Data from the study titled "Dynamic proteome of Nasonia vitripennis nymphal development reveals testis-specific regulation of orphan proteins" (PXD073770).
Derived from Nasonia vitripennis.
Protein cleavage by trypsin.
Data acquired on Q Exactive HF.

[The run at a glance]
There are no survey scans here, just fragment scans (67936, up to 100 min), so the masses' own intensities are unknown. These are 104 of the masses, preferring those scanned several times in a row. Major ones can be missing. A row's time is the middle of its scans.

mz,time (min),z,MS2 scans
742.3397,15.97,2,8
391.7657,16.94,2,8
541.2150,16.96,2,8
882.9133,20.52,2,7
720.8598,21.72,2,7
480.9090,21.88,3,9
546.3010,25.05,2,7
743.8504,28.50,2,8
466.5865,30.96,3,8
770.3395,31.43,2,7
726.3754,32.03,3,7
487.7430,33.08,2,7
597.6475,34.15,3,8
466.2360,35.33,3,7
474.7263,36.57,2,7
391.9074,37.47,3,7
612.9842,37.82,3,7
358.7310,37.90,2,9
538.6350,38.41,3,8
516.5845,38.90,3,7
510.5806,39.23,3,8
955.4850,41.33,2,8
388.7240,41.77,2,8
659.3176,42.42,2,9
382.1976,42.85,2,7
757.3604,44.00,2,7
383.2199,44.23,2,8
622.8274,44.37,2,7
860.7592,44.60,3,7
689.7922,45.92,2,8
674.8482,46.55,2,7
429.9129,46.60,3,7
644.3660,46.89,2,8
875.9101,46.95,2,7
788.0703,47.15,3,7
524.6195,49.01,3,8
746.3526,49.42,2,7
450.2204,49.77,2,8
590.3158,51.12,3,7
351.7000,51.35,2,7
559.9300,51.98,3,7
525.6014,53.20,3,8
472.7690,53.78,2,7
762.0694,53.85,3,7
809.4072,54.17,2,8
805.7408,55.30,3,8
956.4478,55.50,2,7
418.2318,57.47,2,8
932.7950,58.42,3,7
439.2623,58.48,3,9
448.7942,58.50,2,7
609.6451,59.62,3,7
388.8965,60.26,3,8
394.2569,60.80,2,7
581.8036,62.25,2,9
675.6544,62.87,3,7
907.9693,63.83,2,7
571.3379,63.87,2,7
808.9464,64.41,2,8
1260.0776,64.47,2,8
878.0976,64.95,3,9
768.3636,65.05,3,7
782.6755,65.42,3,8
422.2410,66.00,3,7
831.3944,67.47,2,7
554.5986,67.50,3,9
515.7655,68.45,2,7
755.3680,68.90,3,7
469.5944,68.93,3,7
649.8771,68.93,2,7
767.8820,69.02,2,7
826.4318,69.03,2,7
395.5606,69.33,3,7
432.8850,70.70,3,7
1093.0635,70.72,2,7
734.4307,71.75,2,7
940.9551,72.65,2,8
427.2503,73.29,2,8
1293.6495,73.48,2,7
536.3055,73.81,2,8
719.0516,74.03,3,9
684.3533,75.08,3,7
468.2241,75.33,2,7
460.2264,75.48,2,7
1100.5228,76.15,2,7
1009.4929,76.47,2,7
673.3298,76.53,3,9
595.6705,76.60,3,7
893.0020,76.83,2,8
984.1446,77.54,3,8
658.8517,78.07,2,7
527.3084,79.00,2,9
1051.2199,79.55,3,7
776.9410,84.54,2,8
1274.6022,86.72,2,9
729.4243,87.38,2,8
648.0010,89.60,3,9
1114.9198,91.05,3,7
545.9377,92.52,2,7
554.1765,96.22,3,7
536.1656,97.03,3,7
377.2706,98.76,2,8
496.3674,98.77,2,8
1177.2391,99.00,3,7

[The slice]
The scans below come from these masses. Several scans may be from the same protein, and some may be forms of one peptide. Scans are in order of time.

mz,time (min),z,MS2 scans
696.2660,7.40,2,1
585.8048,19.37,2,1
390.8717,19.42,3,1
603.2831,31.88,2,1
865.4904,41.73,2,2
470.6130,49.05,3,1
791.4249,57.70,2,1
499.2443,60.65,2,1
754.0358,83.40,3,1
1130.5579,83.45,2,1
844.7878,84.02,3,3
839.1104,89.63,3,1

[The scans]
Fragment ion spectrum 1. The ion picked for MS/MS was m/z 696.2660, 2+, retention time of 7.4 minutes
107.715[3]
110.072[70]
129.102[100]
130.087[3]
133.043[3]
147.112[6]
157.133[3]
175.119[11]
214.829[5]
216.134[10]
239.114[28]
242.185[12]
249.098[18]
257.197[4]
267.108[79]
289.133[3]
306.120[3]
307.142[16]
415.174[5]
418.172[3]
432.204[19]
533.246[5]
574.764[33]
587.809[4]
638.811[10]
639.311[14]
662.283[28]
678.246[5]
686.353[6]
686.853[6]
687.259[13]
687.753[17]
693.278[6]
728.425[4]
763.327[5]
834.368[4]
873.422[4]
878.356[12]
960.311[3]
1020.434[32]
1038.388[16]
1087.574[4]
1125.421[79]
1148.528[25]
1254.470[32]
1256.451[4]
Assignment: HESC(cam)GQC(cam)TPC(cam)R
Match confidence: near certain, 99%
Protein: NADH dehydrogenase [ubiquinone] flavoprotein 1, mitochondrial (100122492, A0A7M6UM57)
Fragment ions: [(1125.421, "y9"), (267.108, "b2"), (110.072, "imm. H"), (1254.470, "y10"), (239.114, "a2"), (432.204, "y3"), (249.098, "b2-H2O"), (687.753, "precursor-NH3²⁺"), (1038.388, "y8"), (687.259, "precursor-H2O²⁺"), (878.356, "y7"), (175.119, "y1"), (693.278, "y5"), (533.246, "y4"), (415.174, "y3-NH3"), (133.043, "imm. C(cam)")]
Another precursor seems to contribute: IKKGEATPEEC(cam)K/2 at m/z 695.36, with y1 147.112, b2 242.185, y2 307.142, y5 662.283, b7 728.425, y6 763.327, y7 834.368, y9 1020.434, y10 1148.528

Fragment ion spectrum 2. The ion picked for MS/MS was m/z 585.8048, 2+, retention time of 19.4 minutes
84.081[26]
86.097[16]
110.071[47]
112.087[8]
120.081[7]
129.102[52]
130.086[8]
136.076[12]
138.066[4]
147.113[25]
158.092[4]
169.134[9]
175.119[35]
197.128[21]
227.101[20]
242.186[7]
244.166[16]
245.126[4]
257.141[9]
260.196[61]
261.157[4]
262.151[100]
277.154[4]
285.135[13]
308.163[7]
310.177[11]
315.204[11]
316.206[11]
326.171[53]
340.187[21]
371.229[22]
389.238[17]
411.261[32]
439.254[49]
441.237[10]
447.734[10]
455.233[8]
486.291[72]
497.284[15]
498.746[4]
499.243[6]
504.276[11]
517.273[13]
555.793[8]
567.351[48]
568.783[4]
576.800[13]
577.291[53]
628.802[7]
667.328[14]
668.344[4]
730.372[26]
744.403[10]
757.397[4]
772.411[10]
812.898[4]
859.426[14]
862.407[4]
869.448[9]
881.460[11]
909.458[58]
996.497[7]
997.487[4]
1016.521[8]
Assignment: HFRPEIESR
Match confidence: near certain, 99%
Protein: NADH dehydrogenase [ubiquinone] flavoprotein 1, mitochondrial (100122492, A0A7M6UM57)
Fragment ions: [(262.151, "y2"), (909.458, "b7"), (577.291, "precursor-NH3²⁺"), (110.071, "imm. H"), (175.119, "y1"), (730.372, "y6"), (340.187, "internal PEI"), (86.097, "imm. L/I"), (667.328, "b5"), (285.135, "b2"), (517.273, "y8²⁺"), (576.800, "precursor-H2O²⁺"), (504.276, "y4"), (881.460, "a7"), (441.237, "b3"), (257.141, "a2"), (869.448, "y7-NH3"), (112.087, "imm. R-NH3"), (1016.521, "y8-NH3"), (455.233, "b7²⁺"), (308.163, "y5-H2O²⁺"), (120.081, "imm. F"), (996.497, "b8"), (158.092, "y1-NH3"), (498.746, "b8²⁺"), (245.126, "y2-NH3")]

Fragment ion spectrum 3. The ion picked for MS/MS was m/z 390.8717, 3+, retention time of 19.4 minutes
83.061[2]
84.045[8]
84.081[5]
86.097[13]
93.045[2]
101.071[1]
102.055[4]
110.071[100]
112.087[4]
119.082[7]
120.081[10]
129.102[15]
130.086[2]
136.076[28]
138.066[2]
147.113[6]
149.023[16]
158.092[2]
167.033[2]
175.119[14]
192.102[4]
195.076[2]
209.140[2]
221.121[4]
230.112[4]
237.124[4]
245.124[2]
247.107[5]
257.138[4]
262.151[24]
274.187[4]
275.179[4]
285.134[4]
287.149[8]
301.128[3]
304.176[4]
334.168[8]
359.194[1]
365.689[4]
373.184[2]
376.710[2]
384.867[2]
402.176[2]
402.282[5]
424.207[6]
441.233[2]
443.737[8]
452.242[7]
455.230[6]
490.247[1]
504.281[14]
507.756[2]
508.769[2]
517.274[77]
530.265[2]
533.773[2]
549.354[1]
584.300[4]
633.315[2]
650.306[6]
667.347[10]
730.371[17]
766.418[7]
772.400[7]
Same neutral mass as scan 2, in a different charge state and at about the same time. The peaks in common include that scan's b2, b3, b7²⁺, y1, y2, y4, y6 and y8²⁺.
Assignment: HFRPEIESR
Match confidence: near certain, 99%
Protein: NADH dehydrogenase [ubiquinone] flavoprotein 1, mitochondrial (100122492, A0A7M6UM57)
Fragment ions: [(110.071, "imm. H"), (517.274, "y8²⁺"), (262.151, "y2"), (730.371, "y6"), (175.119, "y1"), (504.281, "y4"), (86.097, "imm. L/I"), (120.081, "imm. F"), (84.045, "imm. E-H2O"), (443.737, "y7²⁺"), (334.168, "b5²⁺"), (650.306, "b5-NH3"), (455.230, "b7²⁺"), (424.207, "b3-NH3"), (221.121, "b3²⁺"), (304.176, "internal FR"), (102.055, "imm. E"), (285.134, "b2"), (365.689, "y6²⁺"), (257.138, "a2"), (112.087, "imm. R-NH3"), (158.092, "y1-NH3"), (373.184, "y3-H2O"), (633.315, "y5"), (384.867, "precursor-H2O³⁺"), (441.233, "b3"), (245.124, "y2-NH3")]

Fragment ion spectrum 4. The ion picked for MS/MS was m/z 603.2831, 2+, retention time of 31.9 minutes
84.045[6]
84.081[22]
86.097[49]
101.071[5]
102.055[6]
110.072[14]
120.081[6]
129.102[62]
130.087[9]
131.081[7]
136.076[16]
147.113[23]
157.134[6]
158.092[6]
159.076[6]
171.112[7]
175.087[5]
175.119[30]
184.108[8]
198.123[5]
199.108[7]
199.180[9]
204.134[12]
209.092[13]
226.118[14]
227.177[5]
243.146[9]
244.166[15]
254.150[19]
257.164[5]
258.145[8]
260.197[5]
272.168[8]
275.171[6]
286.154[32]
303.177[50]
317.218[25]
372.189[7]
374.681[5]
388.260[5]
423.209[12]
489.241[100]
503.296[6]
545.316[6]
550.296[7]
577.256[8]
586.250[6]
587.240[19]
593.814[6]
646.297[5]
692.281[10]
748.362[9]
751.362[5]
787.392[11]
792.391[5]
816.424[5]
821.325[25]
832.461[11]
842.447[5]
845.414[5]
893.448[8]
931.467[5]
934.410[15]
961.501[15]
Assignment: ASLIEDEGESR
Match confidence: near certain, 99%
Protein: Acetyl-CoA carboxylase (A0A7M7QP62)
Fragment ions: [(86.097, "imm. L/I"), (175.119, "y1"), (821.325, "y7"), (254.150, "b3-H2O"), (244.166, "a3"), (934.410, "y8"), (692.281, "y6"), (577.256, "y5"), (131.081, "a2"), (159.076, "b2"), (102.055, "imm. E"), (84.045, "imm. E-H2O"), (158.092, "y1-NH3")]

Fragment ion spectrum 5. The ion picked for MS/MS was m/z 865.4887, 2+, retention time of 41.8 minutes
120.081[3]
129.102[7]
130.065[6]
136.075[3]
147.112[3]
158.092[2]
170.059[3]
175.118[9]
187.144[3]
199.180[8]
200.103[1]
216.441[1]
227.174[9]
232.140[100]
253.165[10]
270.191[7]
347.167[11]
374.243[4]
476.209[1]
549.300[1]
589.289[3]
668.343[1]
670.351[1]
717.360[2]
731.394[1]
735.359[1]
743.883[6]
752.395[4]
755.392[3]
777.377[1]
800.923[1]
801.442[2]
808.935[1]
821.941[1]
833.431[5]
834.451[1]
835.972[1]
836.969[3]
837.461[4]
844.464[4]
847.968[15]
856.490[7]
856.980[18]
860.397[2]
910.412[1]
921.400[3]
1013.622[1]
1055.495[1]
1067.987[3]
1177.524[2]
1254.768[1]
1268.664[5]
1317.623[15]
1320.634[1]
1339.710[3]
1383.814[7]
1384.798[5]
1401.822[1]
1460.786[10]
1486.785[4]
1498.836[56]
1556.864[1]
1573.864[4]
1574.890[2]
Assignment: no confident match

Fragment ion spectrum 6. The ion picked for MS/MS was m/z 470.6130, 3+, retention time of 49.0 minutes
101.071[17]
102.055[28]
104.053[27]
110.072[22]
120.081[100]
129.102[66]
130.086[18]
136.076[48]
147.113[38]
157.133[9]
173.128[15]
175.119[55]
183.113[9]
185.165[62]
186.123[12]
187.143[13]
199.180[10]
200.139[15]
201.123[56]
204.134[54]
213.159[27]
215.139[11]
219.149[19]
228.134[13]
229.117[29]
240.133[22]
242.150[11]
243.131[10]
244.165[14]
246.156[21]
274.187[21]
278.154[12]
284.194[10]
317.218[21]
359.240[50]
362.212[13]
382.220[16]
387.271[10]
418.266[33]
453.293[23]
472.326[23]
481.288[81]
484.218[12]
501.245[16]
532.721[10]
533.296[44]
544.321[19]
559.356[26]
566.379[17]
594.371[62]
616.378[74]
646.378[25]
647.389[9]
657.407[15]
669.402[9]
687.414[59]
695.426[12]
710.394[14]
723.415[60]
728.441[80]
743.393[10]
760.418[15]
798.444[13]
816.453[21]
Assignment: RPGAVLEAGSLIAR
Match confidence: near certain, 99%
Protein: Acetyl-CoA carboxylase (A0A7M7QP62)
Fragment ions: [(481.288, "b5"), (616.378, "y6"), (594.371, "b6"), (723.415, "b7"), (687.414, "y7"), (175.119, "y1"), (359.240, "y3"), (102.055, "imm. E"), (559.356, "y5"), (472.326, "y4"), (453.293, "a5"), (246.156, "y2"), (816.453, "y8"), (566.379, "a6"), (382.220, "b4"), (362.212, "b7²⁺"), (798.444, "y8-H2O"), (228.134, "internal GAV"), (284.194, "internal AVL"), (669.402, "y7-H2O")]
Another precursor seems to contribute: QKFNMNLDTLGK/3 at m/z 470.25, with y1 147.113, y2 204.134, y3 317.218, y4 418.266, y5 533.296, y6 646.378, y7 760.418

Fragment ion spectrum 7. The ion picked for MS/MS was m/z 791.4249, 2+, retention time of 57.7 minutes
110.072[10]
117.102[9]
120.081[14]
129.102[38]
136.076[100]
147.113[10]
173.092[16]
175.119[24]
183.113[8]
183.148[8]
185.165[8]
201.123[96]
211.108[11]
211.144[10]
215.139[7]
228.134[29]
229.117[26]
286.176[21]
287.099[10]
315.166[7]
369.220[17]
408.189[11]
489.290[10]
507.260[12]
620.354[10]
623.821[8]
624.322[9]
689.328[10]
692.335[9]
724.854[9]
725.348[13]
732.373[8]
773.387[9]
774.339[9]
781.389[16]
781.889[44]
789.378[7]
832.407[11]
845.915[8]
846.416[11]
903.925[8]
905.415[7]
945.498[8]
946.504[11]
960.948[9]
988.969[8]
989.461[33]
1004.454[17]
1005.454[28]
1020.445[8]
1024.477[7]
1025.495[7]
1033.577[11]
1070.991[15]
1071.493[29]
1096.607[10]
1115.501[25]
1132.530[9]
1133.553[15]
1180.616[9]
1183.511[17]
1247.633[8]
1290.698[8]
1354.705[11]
Assignment: VQSSFGTAAIIVM(ox)NK
Match confidence: very likely, 90%
Protein: NADH dehydrogenase [ubiquinone] flavoprotein 1, mitochondrial (100122492, A0A7M6UM57)
Fragment ions: [(129.102, "y1-H2O"), (228.134, "b2"), (120.081, "imm. F"), (507.260, "y4"), (1354.705, "y13"), (211.108, "b2-NH3"), (408.189, "y3"), (1033.577, "y10"), (689.328, "b7-H2O"), (147.113, "y1"), (1290.698, "y13-CH4SO"), (315.166, "b3")]

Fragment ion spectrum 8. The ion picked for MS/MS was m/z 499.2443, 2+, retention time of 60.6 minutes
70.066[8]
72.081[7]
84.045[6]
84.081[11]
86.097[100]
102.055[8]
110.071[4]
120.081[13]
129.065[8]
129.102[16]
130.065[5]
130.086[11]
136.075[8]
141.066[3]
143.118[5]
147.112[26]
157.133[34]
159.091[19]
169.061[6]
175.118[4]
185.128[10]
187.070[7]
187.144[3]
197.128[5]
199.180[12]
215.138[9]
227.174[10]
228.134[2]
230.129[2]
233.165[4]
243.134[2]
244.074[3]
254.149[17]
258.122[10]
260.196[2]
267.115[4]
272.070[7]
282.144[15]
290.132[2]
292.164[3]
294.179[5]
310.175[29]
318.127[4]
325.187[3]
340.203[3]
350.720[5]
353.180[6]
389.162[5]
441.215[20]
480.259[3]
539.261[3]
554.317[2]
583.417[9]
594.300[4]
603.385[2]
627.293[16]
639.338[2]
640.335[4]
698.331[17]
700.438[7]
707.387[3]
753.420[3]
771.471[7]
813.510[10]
Assignment: EGIAWMYK
Match confidence: near certain, 99%
Protein: NADH dehydrogenase [ubiquinone] flavoprotein 1, mitochondrial (100122492, A0A7M6UM57)
Fragment ions: [(86.097, "imm. L/I"), (157.133, "internal IA-CO"), (310.175, "y2"), (147.112, "y1"), (441.215, "y3"), (159.091, "imm. W"), (698.331, "y5"), (129.102, "y1-H2O"), (627.293, "y4"), (282.144, "b3-H2O"), (130.086, "y1-NH3"), (84.081, "imm. K-NH3"), (185.128, "internal IA"), (258.122, "internal AW"), (102.055, "a1"), (136.075, "imm. Y"), (187.070, "b2"), (84.045, "imm. E-H2O"), (353.180, "b4-H2O"), (169.061, "b2-H2O"), (389.162, "internal AWM"), (318.127, "internal WM"), (539.261, "b5-H2O"), (292.164, "y2-H2O"), (290.132, "internal WM-CO"), (230.129, "internal AW-CO")]

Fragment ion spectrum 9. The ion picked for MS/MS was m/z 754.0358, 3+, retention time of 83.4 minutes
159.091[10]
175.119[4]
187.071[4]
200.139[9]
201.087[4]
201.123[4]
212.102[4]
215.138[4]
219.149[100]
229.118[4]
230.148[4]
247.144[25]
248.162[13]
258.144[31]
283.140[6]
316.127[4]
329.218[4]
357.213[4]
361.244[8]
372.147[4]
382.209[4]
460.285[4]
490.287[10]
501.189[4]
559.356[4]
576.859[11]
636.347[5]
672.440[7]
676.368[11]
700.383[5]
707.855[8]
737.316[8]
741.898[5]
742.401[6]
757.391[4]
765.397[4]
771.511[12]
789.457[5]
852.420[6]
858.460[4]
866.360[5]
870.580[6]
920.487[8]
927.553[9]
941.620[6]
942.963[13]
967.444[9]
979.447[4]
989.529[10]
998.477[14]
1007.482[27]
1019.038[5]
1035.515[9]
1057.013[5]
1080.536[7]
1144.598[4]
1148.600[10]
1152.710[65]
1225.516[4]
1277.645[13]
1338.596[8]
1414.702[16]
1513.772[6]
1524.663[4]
Assignment: FVEGNAEVHEIDMLWELTK
Match confidence: near certain, 99%
Protein: NADH dehydrogenase [ubiquinone] flavoprotein 1, mitochondrial (100122492, A0A7M6UM57)
Fragment ions: [(219.149, "a2"), (1007.482, "y17²⁺"), (247.144, "b2"), (1414.702, "y11"), (248.162, "y2"), (1277.645, "y10"), (942.963, "y16²⁺"), (676.368, "y5"), (1148.600, "y9"), (159.091, "imm. W"), (490.287, "y4"), (1035.515, "y8"), (361.244, "y3"), (920.487, "y7"), (707.855, "y11²⁺"), (1513.772, "y12"), (1057.013, "y18²⁺"), (789.457, "y6"), (757.391, "y12²⁺"), (316.127, "internal WE"), (215.138, "internal LT"), (201.087, "internal AE"), (187.071, "internal EG"), (229.118, "internal VE"), (201.123, "internal VE-CO"), (230.148, "y2-H2O")]

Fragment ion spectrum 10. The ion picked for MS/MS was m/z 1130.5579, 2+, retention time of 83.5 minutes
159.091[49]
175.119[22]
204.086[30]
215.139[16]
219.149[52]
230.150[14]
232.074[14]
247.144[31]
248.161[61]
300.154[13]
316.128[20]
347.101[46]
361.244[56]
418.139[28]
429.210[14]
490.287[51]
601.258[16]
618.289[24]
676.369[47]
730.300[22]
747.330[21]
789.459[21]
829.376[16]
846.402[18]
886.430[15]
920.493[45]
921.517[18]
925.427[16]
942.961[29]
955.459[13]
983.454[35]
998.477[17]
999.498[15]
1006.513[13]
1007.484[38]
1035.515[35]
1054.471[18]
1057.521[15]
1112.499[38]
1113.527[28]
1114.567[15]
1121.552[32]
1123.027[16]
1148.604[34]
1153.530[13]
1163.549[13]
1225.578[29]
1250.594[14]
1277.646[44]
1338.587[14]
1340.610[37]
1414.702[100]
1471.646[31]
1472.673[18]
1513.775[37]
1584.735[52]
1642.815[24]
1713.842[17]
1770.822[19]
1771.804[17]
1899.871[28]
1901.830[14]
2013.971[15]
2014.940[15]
Same neutral mass as scan 9, in a different charge state and at about the same time. The peaks in common include scan 9's y7, y8, y9, y10, y11, y12, y16²⁺ and y17²⁺.
Assignment: FVEGNAEVHEIDMLWELTK
Match confidence: very likely, 90%
Protein: NADH dehydrogenase [ubiquinone] flavoprotein 1, mitochondrial (100122492, A0A7M6UM57)
Fragment ions: [(1414.702, "y11"), (248.161, "y2"), (361.244, "y3"), (219.149, "a2"), (1584.735, "b14"), (490.287, "y4"), (159.091, "imm. W"), (676.369, "y5"), (920.493, "y7"), (1277.646, "y10"), (1112.499, "b10"), (1007.484, "y17²⁺"), (1340.610, "b12"), (1513.775, "y12"), (1035.515, "y8"), (983.454, "b9"), (1148.604, "y9"), (1121.552, "precursor-H2O²⁺"), (247.144, "b2"), (1471.646, "b13"), (1225.578, "b11"), (942.961, "y16²⁺"), (1899.871, "b16"), (618.289, "b6"), (1642.815, "y13"), (730.300, "b7-NH3"), (789.459, "y6"), (747.330, "b7"), (316.128, "internal WE"), (1770.822, "b15"), (846.402, "b8"), (1713.842, "y14"), (601.258, "b6-NH3"), (829.376, "b8-NH3"), (215.139, "internal LT"), (2013.971, "y17"), (230.150, "y2-H2O"), (300.154, "internal AEV"), (955.459, "a9")]

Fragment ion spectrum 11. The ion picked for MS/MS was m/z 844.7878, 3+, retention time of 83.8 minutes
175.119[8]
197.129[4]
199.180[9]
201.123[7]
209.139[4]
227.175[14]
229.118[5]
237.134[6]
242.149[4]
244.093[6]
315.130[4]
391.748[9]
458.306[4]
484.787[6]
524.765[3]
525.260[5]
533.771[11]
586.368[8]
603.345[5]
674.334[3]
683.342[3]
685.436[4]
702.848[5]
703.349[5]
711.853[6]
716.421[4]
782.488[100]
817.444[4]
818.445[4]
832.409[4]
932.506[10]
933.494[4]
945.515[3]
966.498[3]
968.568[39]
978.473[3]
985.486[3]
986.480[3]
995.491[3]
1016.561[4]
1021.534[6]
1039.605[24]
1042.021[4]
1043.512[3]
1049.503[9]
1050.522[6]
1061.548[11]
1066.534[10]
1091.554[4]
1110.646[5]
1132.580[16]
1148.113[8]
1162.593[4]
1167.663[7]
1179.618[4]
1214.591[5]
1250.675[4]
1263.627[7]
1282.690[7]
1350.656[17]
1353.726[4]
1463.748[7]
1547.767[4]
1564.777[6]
Assignment: QIELHTIC(cam)ALADGAAWPVQGLIR
Match confidence: near certain, 99%
Protein: NADH dehydrogenase [ubiquinone] flavoprotein 1, mitochondrial (100122492, A0A7M6UM57)
Fragment ions: [(782.488, "y7"), (968.568, "y8"), (1039.605, "y9"), (227.175, "internal LI"), (533.771, "b9²⁺"), (1066.534, "b9"), (391.748, "y7²⁺"), (1049.503, "b9-NH3"), (199.180, "internal LI-CO"), (175.119, "y1"), (586.368, "y5"), (1282.690, "y12"), (1167.663, "y11"), (244.093, "internal ADG"), (1564.777, "b15"), (711.853, "b13²⁺"), (484.787, "y8²⁺"), (703.349, "b13-NH3²⁺"), (702.848, "b13-H2O²⁺"), (1110.646, "y10"), (525.260, "b9-NH3²⁺"), (1353.726, "y13"), (242.149, "b2"), (458.306, "y4"), (818.445, "b7-NH3"), (1162.593, "b10-NH3"), (1179.618, "b10"), (685.436, "y6"), (315.130, "internal ADGA"), (197.129, "internal PV"), (674.334, "b12-H2O²⁺"), (995.491, "b8"), (683.342, "b12²⁺"), (524.765, "b9-H2O²⁺"), (978.473, "b8-NH3")]

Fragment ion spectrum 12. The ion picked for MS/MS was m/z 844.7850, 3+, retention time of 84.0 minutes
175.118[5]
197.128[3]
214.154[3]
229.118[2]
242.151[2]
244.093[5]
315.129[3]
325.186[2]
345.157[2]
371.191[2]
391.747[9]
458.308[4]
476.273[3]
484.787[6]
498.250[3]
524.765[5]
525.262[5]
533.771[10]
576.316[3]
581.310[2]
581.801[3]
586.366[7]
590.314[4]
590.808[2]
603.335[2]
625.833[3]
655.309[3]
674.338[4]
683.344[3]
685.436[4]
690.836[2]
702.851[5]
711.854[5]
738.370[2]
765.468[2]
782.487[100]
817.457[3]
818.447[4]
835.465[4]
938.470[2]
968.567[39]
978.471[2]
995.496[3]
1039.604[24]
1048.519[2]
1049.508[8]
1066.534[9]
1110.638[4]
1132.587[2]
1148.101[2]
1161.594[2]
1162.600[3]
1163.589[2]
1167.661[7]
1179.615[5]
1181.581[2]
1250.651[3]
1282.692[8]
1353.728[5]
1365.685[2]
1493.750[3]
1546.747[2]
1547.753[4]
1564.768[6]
The same precursor as scan 11 and at about the same time. Recurring here: scan 11's y7²⁺, y8, y8²⁺, y9, y10, y11, y12 and y13.
Assignment: QIELHTIC(cam)ALADGAAWPVQGLIR
Match confidence: near certain, 99%
Protein: NADH dehydrogenase [ubiquinone] flavoprotein 1, mitochondrial (100122492, A0A7M6UM57)
Fragment ions: [(782.487, "y7"), (968.567, "y8"), (1039.604, "y9"), (533.771, "b9²⁺"), (1066.534, "b9"), (391.747, "y7²⁺"), (1282.692, "y12"), (1049.508, "b9-NH3"), (1167.661, "y11"), (586.366, "y5"), (484.787, "y8²⁺"), (1564.768, "b15"), (711.854, "b13²⁺"), (1179.615, "b10"), (702.851, "b13-H2O²⁺"), (1353.728, "y13"), (525.262, "b9-NH3²⁺"), (244.093, "internal ADG"), (524.765, "b9-H2O²⁺"), (175.118, "y1"), (685.436, "y6"), (1110.638, "y10"), (458.308, "y4"), (835.465, "b7"), (1547.753, "b15-NH3"), (818.447, "b7-NH3"), (674.338, "b12-H2O²⁺"), (590.314, "b10²⁺"), (1493.750, "b14"), (315.129, "internal ADGA"), (498.250, "b8²⁺"), (1162.600, "b10-NH3"), (817.457, "b7-H2O"), (995.496, "b8"), (214.154, "a2"), (197.128, "internal PV"), (581.801, "b10-NH3²⁺"), (1250.651, "b11"), (683.344, "b12²⁺"), (625.833, "b11²⁺"), (476.273, "y8-NH3²⁺"), (978.471, "b8-NH3"), (765.468, "y7-NH3"), (371.191, "b3"), (581.310, "b10-H2O²⁺"), (1048.519, "b9-H2O"), (1365.685, "b12"), (345.157, "internal IC(cam)A"), (325.186, "internal PVQ"), (242.151, "b2"), (738.370, "b14-H2O²⁺")]

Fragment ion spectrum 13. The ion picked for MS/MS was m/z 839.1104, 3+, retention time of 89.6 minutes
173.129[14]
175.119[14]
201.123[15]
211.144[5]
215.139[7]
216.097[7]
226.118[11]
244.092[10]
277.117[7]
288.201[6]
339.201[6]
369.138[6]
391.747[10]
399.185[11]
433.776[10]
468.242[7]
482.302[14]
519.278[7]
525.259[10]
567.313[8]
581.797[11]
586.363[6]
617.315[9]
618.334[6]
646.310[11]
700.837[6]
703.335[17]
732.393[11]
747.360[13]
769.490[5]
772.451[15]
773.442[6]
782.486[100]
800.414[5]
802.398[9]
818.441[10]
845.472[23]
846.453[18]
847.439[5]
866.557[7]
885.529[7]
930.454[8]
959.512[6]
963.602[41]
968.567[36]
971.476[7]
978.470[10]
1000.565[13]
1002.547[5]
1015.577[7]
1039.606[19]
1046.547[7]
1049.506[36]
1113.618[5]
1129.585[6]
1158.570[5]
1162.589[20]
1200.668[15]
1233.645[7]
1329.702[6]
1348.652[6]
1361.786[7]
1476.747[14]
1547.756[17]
Compared with scan 12, this peptide measures about 17.02 Da lighter. Shared peaks include that scan's y1, y5, y7, y7²⁺, y8 and y9. Shifted by that mass, divided by the ion's charge: that scan's b7 to 818.441, b8 to 978.470, b9 to 1049.506, b9²⁺ to 525.259, b10 to 1162.589.
Assignment: (pyro)-QIELHTIC(cam)ALADGAAWPVQGLIR
Match confidence: near certain, 99%
Protein: NADH dehydrogenase [ubiquinone] flavoprotein 1, mitochondrial (100122492, A0A7M6UM57)
Fragment ions: [(782.486, "y7"), (968.567, "y8"), (1049.506, "b9"), (1162.589, "b10"), (1039.606, "y9"), (1547.756, "b15"), (703.335, "b13²⁺"), (175.119, "y1"), (581.797, "b10²⁺"), (244.092, "internal ADG"), (978.470, "b8"), (525.259, "b9²⁺"), (818.441, "b7"), (391.747, "y7²⁺"), (617.315, "b11²⁺"), (1233.645, "b11"), (215.139, "internal TI"), (586.363, "y5"), (1348.652, "b12"), (288.201, "y2"), (800.414, "b7-H2O")]

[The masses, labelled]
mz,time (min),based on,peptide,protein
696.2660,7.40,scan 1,HESC(cam)GQC(cam)TPC(cam)R,"NADH dehydrogenase [ubiquinone] flavoprotein 1, mitochondrial (A0A7M6UM57)"
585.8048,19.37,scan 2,HFRPEIESR,"NADH dehydrogenase [ubiquinone] flavoprotein 1, mitochondrial (A0A7M6UM57)"
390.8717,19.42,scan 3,HFRPEIESR,"NADH dehydrogenase [ubiquinone] flavoprotein 1, mitochondrial (A0A7M6UM57)"
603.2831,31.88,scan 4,ASLIEDEGESR,Acetyl-CoA carboxylase (A0A7M7QP62)
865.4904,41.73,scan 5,not assigned,-
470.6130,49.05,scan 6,RPGAVLEAGSLIAR,Acetyl-CoA carboxylase (A0A7M7QP62)
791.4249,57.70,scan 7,VQSSFGTAAIIVM(ox)NK,"NADH dehydrogenase [ubiquinone] flavoprotein 1, mitochondrial (A0A7M6UM57)"
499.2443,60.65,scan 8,EGIAWMYK,"NADH dehydrogenase [ubiquinone] flavoprotein 1, mitochondrial (A0A7M6UM57)"
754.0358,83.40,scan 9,FVEGNAEVHEIDMLWELTK,"NADH dehydrogenase [ubiquinone] flavoprotein 1, mitochondrial (A0A7M6UM57)"
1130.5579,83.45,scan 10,FVEGNAEVHEIDMLWELTK,"NADH dehydrogenase [ubiquinone] flavoprotein 1, mitochondrial (A0A7M6UM57)"
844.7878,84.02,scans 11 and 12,QIELHTIC(cam)ALADGAAWPVQGLIR,"NADH dehydrogenase [ubiquinone] flavoprotein 1, mitochondrial (A0A7M6UM57)"
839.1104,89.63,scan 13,(pyro)-QIELHTIC(cam)ALADGAAWPVQGLIR,"NADH dehydrogenase [ubiquinone] flavoprotein 1, mitochondrial (A0A7M6UM57)"

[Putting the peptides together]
- Scans 1, 2, 3, 7, 8, 9, 10, 11, 12 and 13: 6 peptides of NADH dehydrogenase [ubiquinone] flavoprotein 1, mitochondrial (100122492, A0A7M6UM57). These scans cover residues 355-369, 386-404 and 409-459 of its 472 residues.
- Scans 4 and 6: 2 peptides of Acetyl-CoA carboxylase (A0A7M7QP62). These scans cover residues 866-879 and 1815-1825 of its 2406 residues.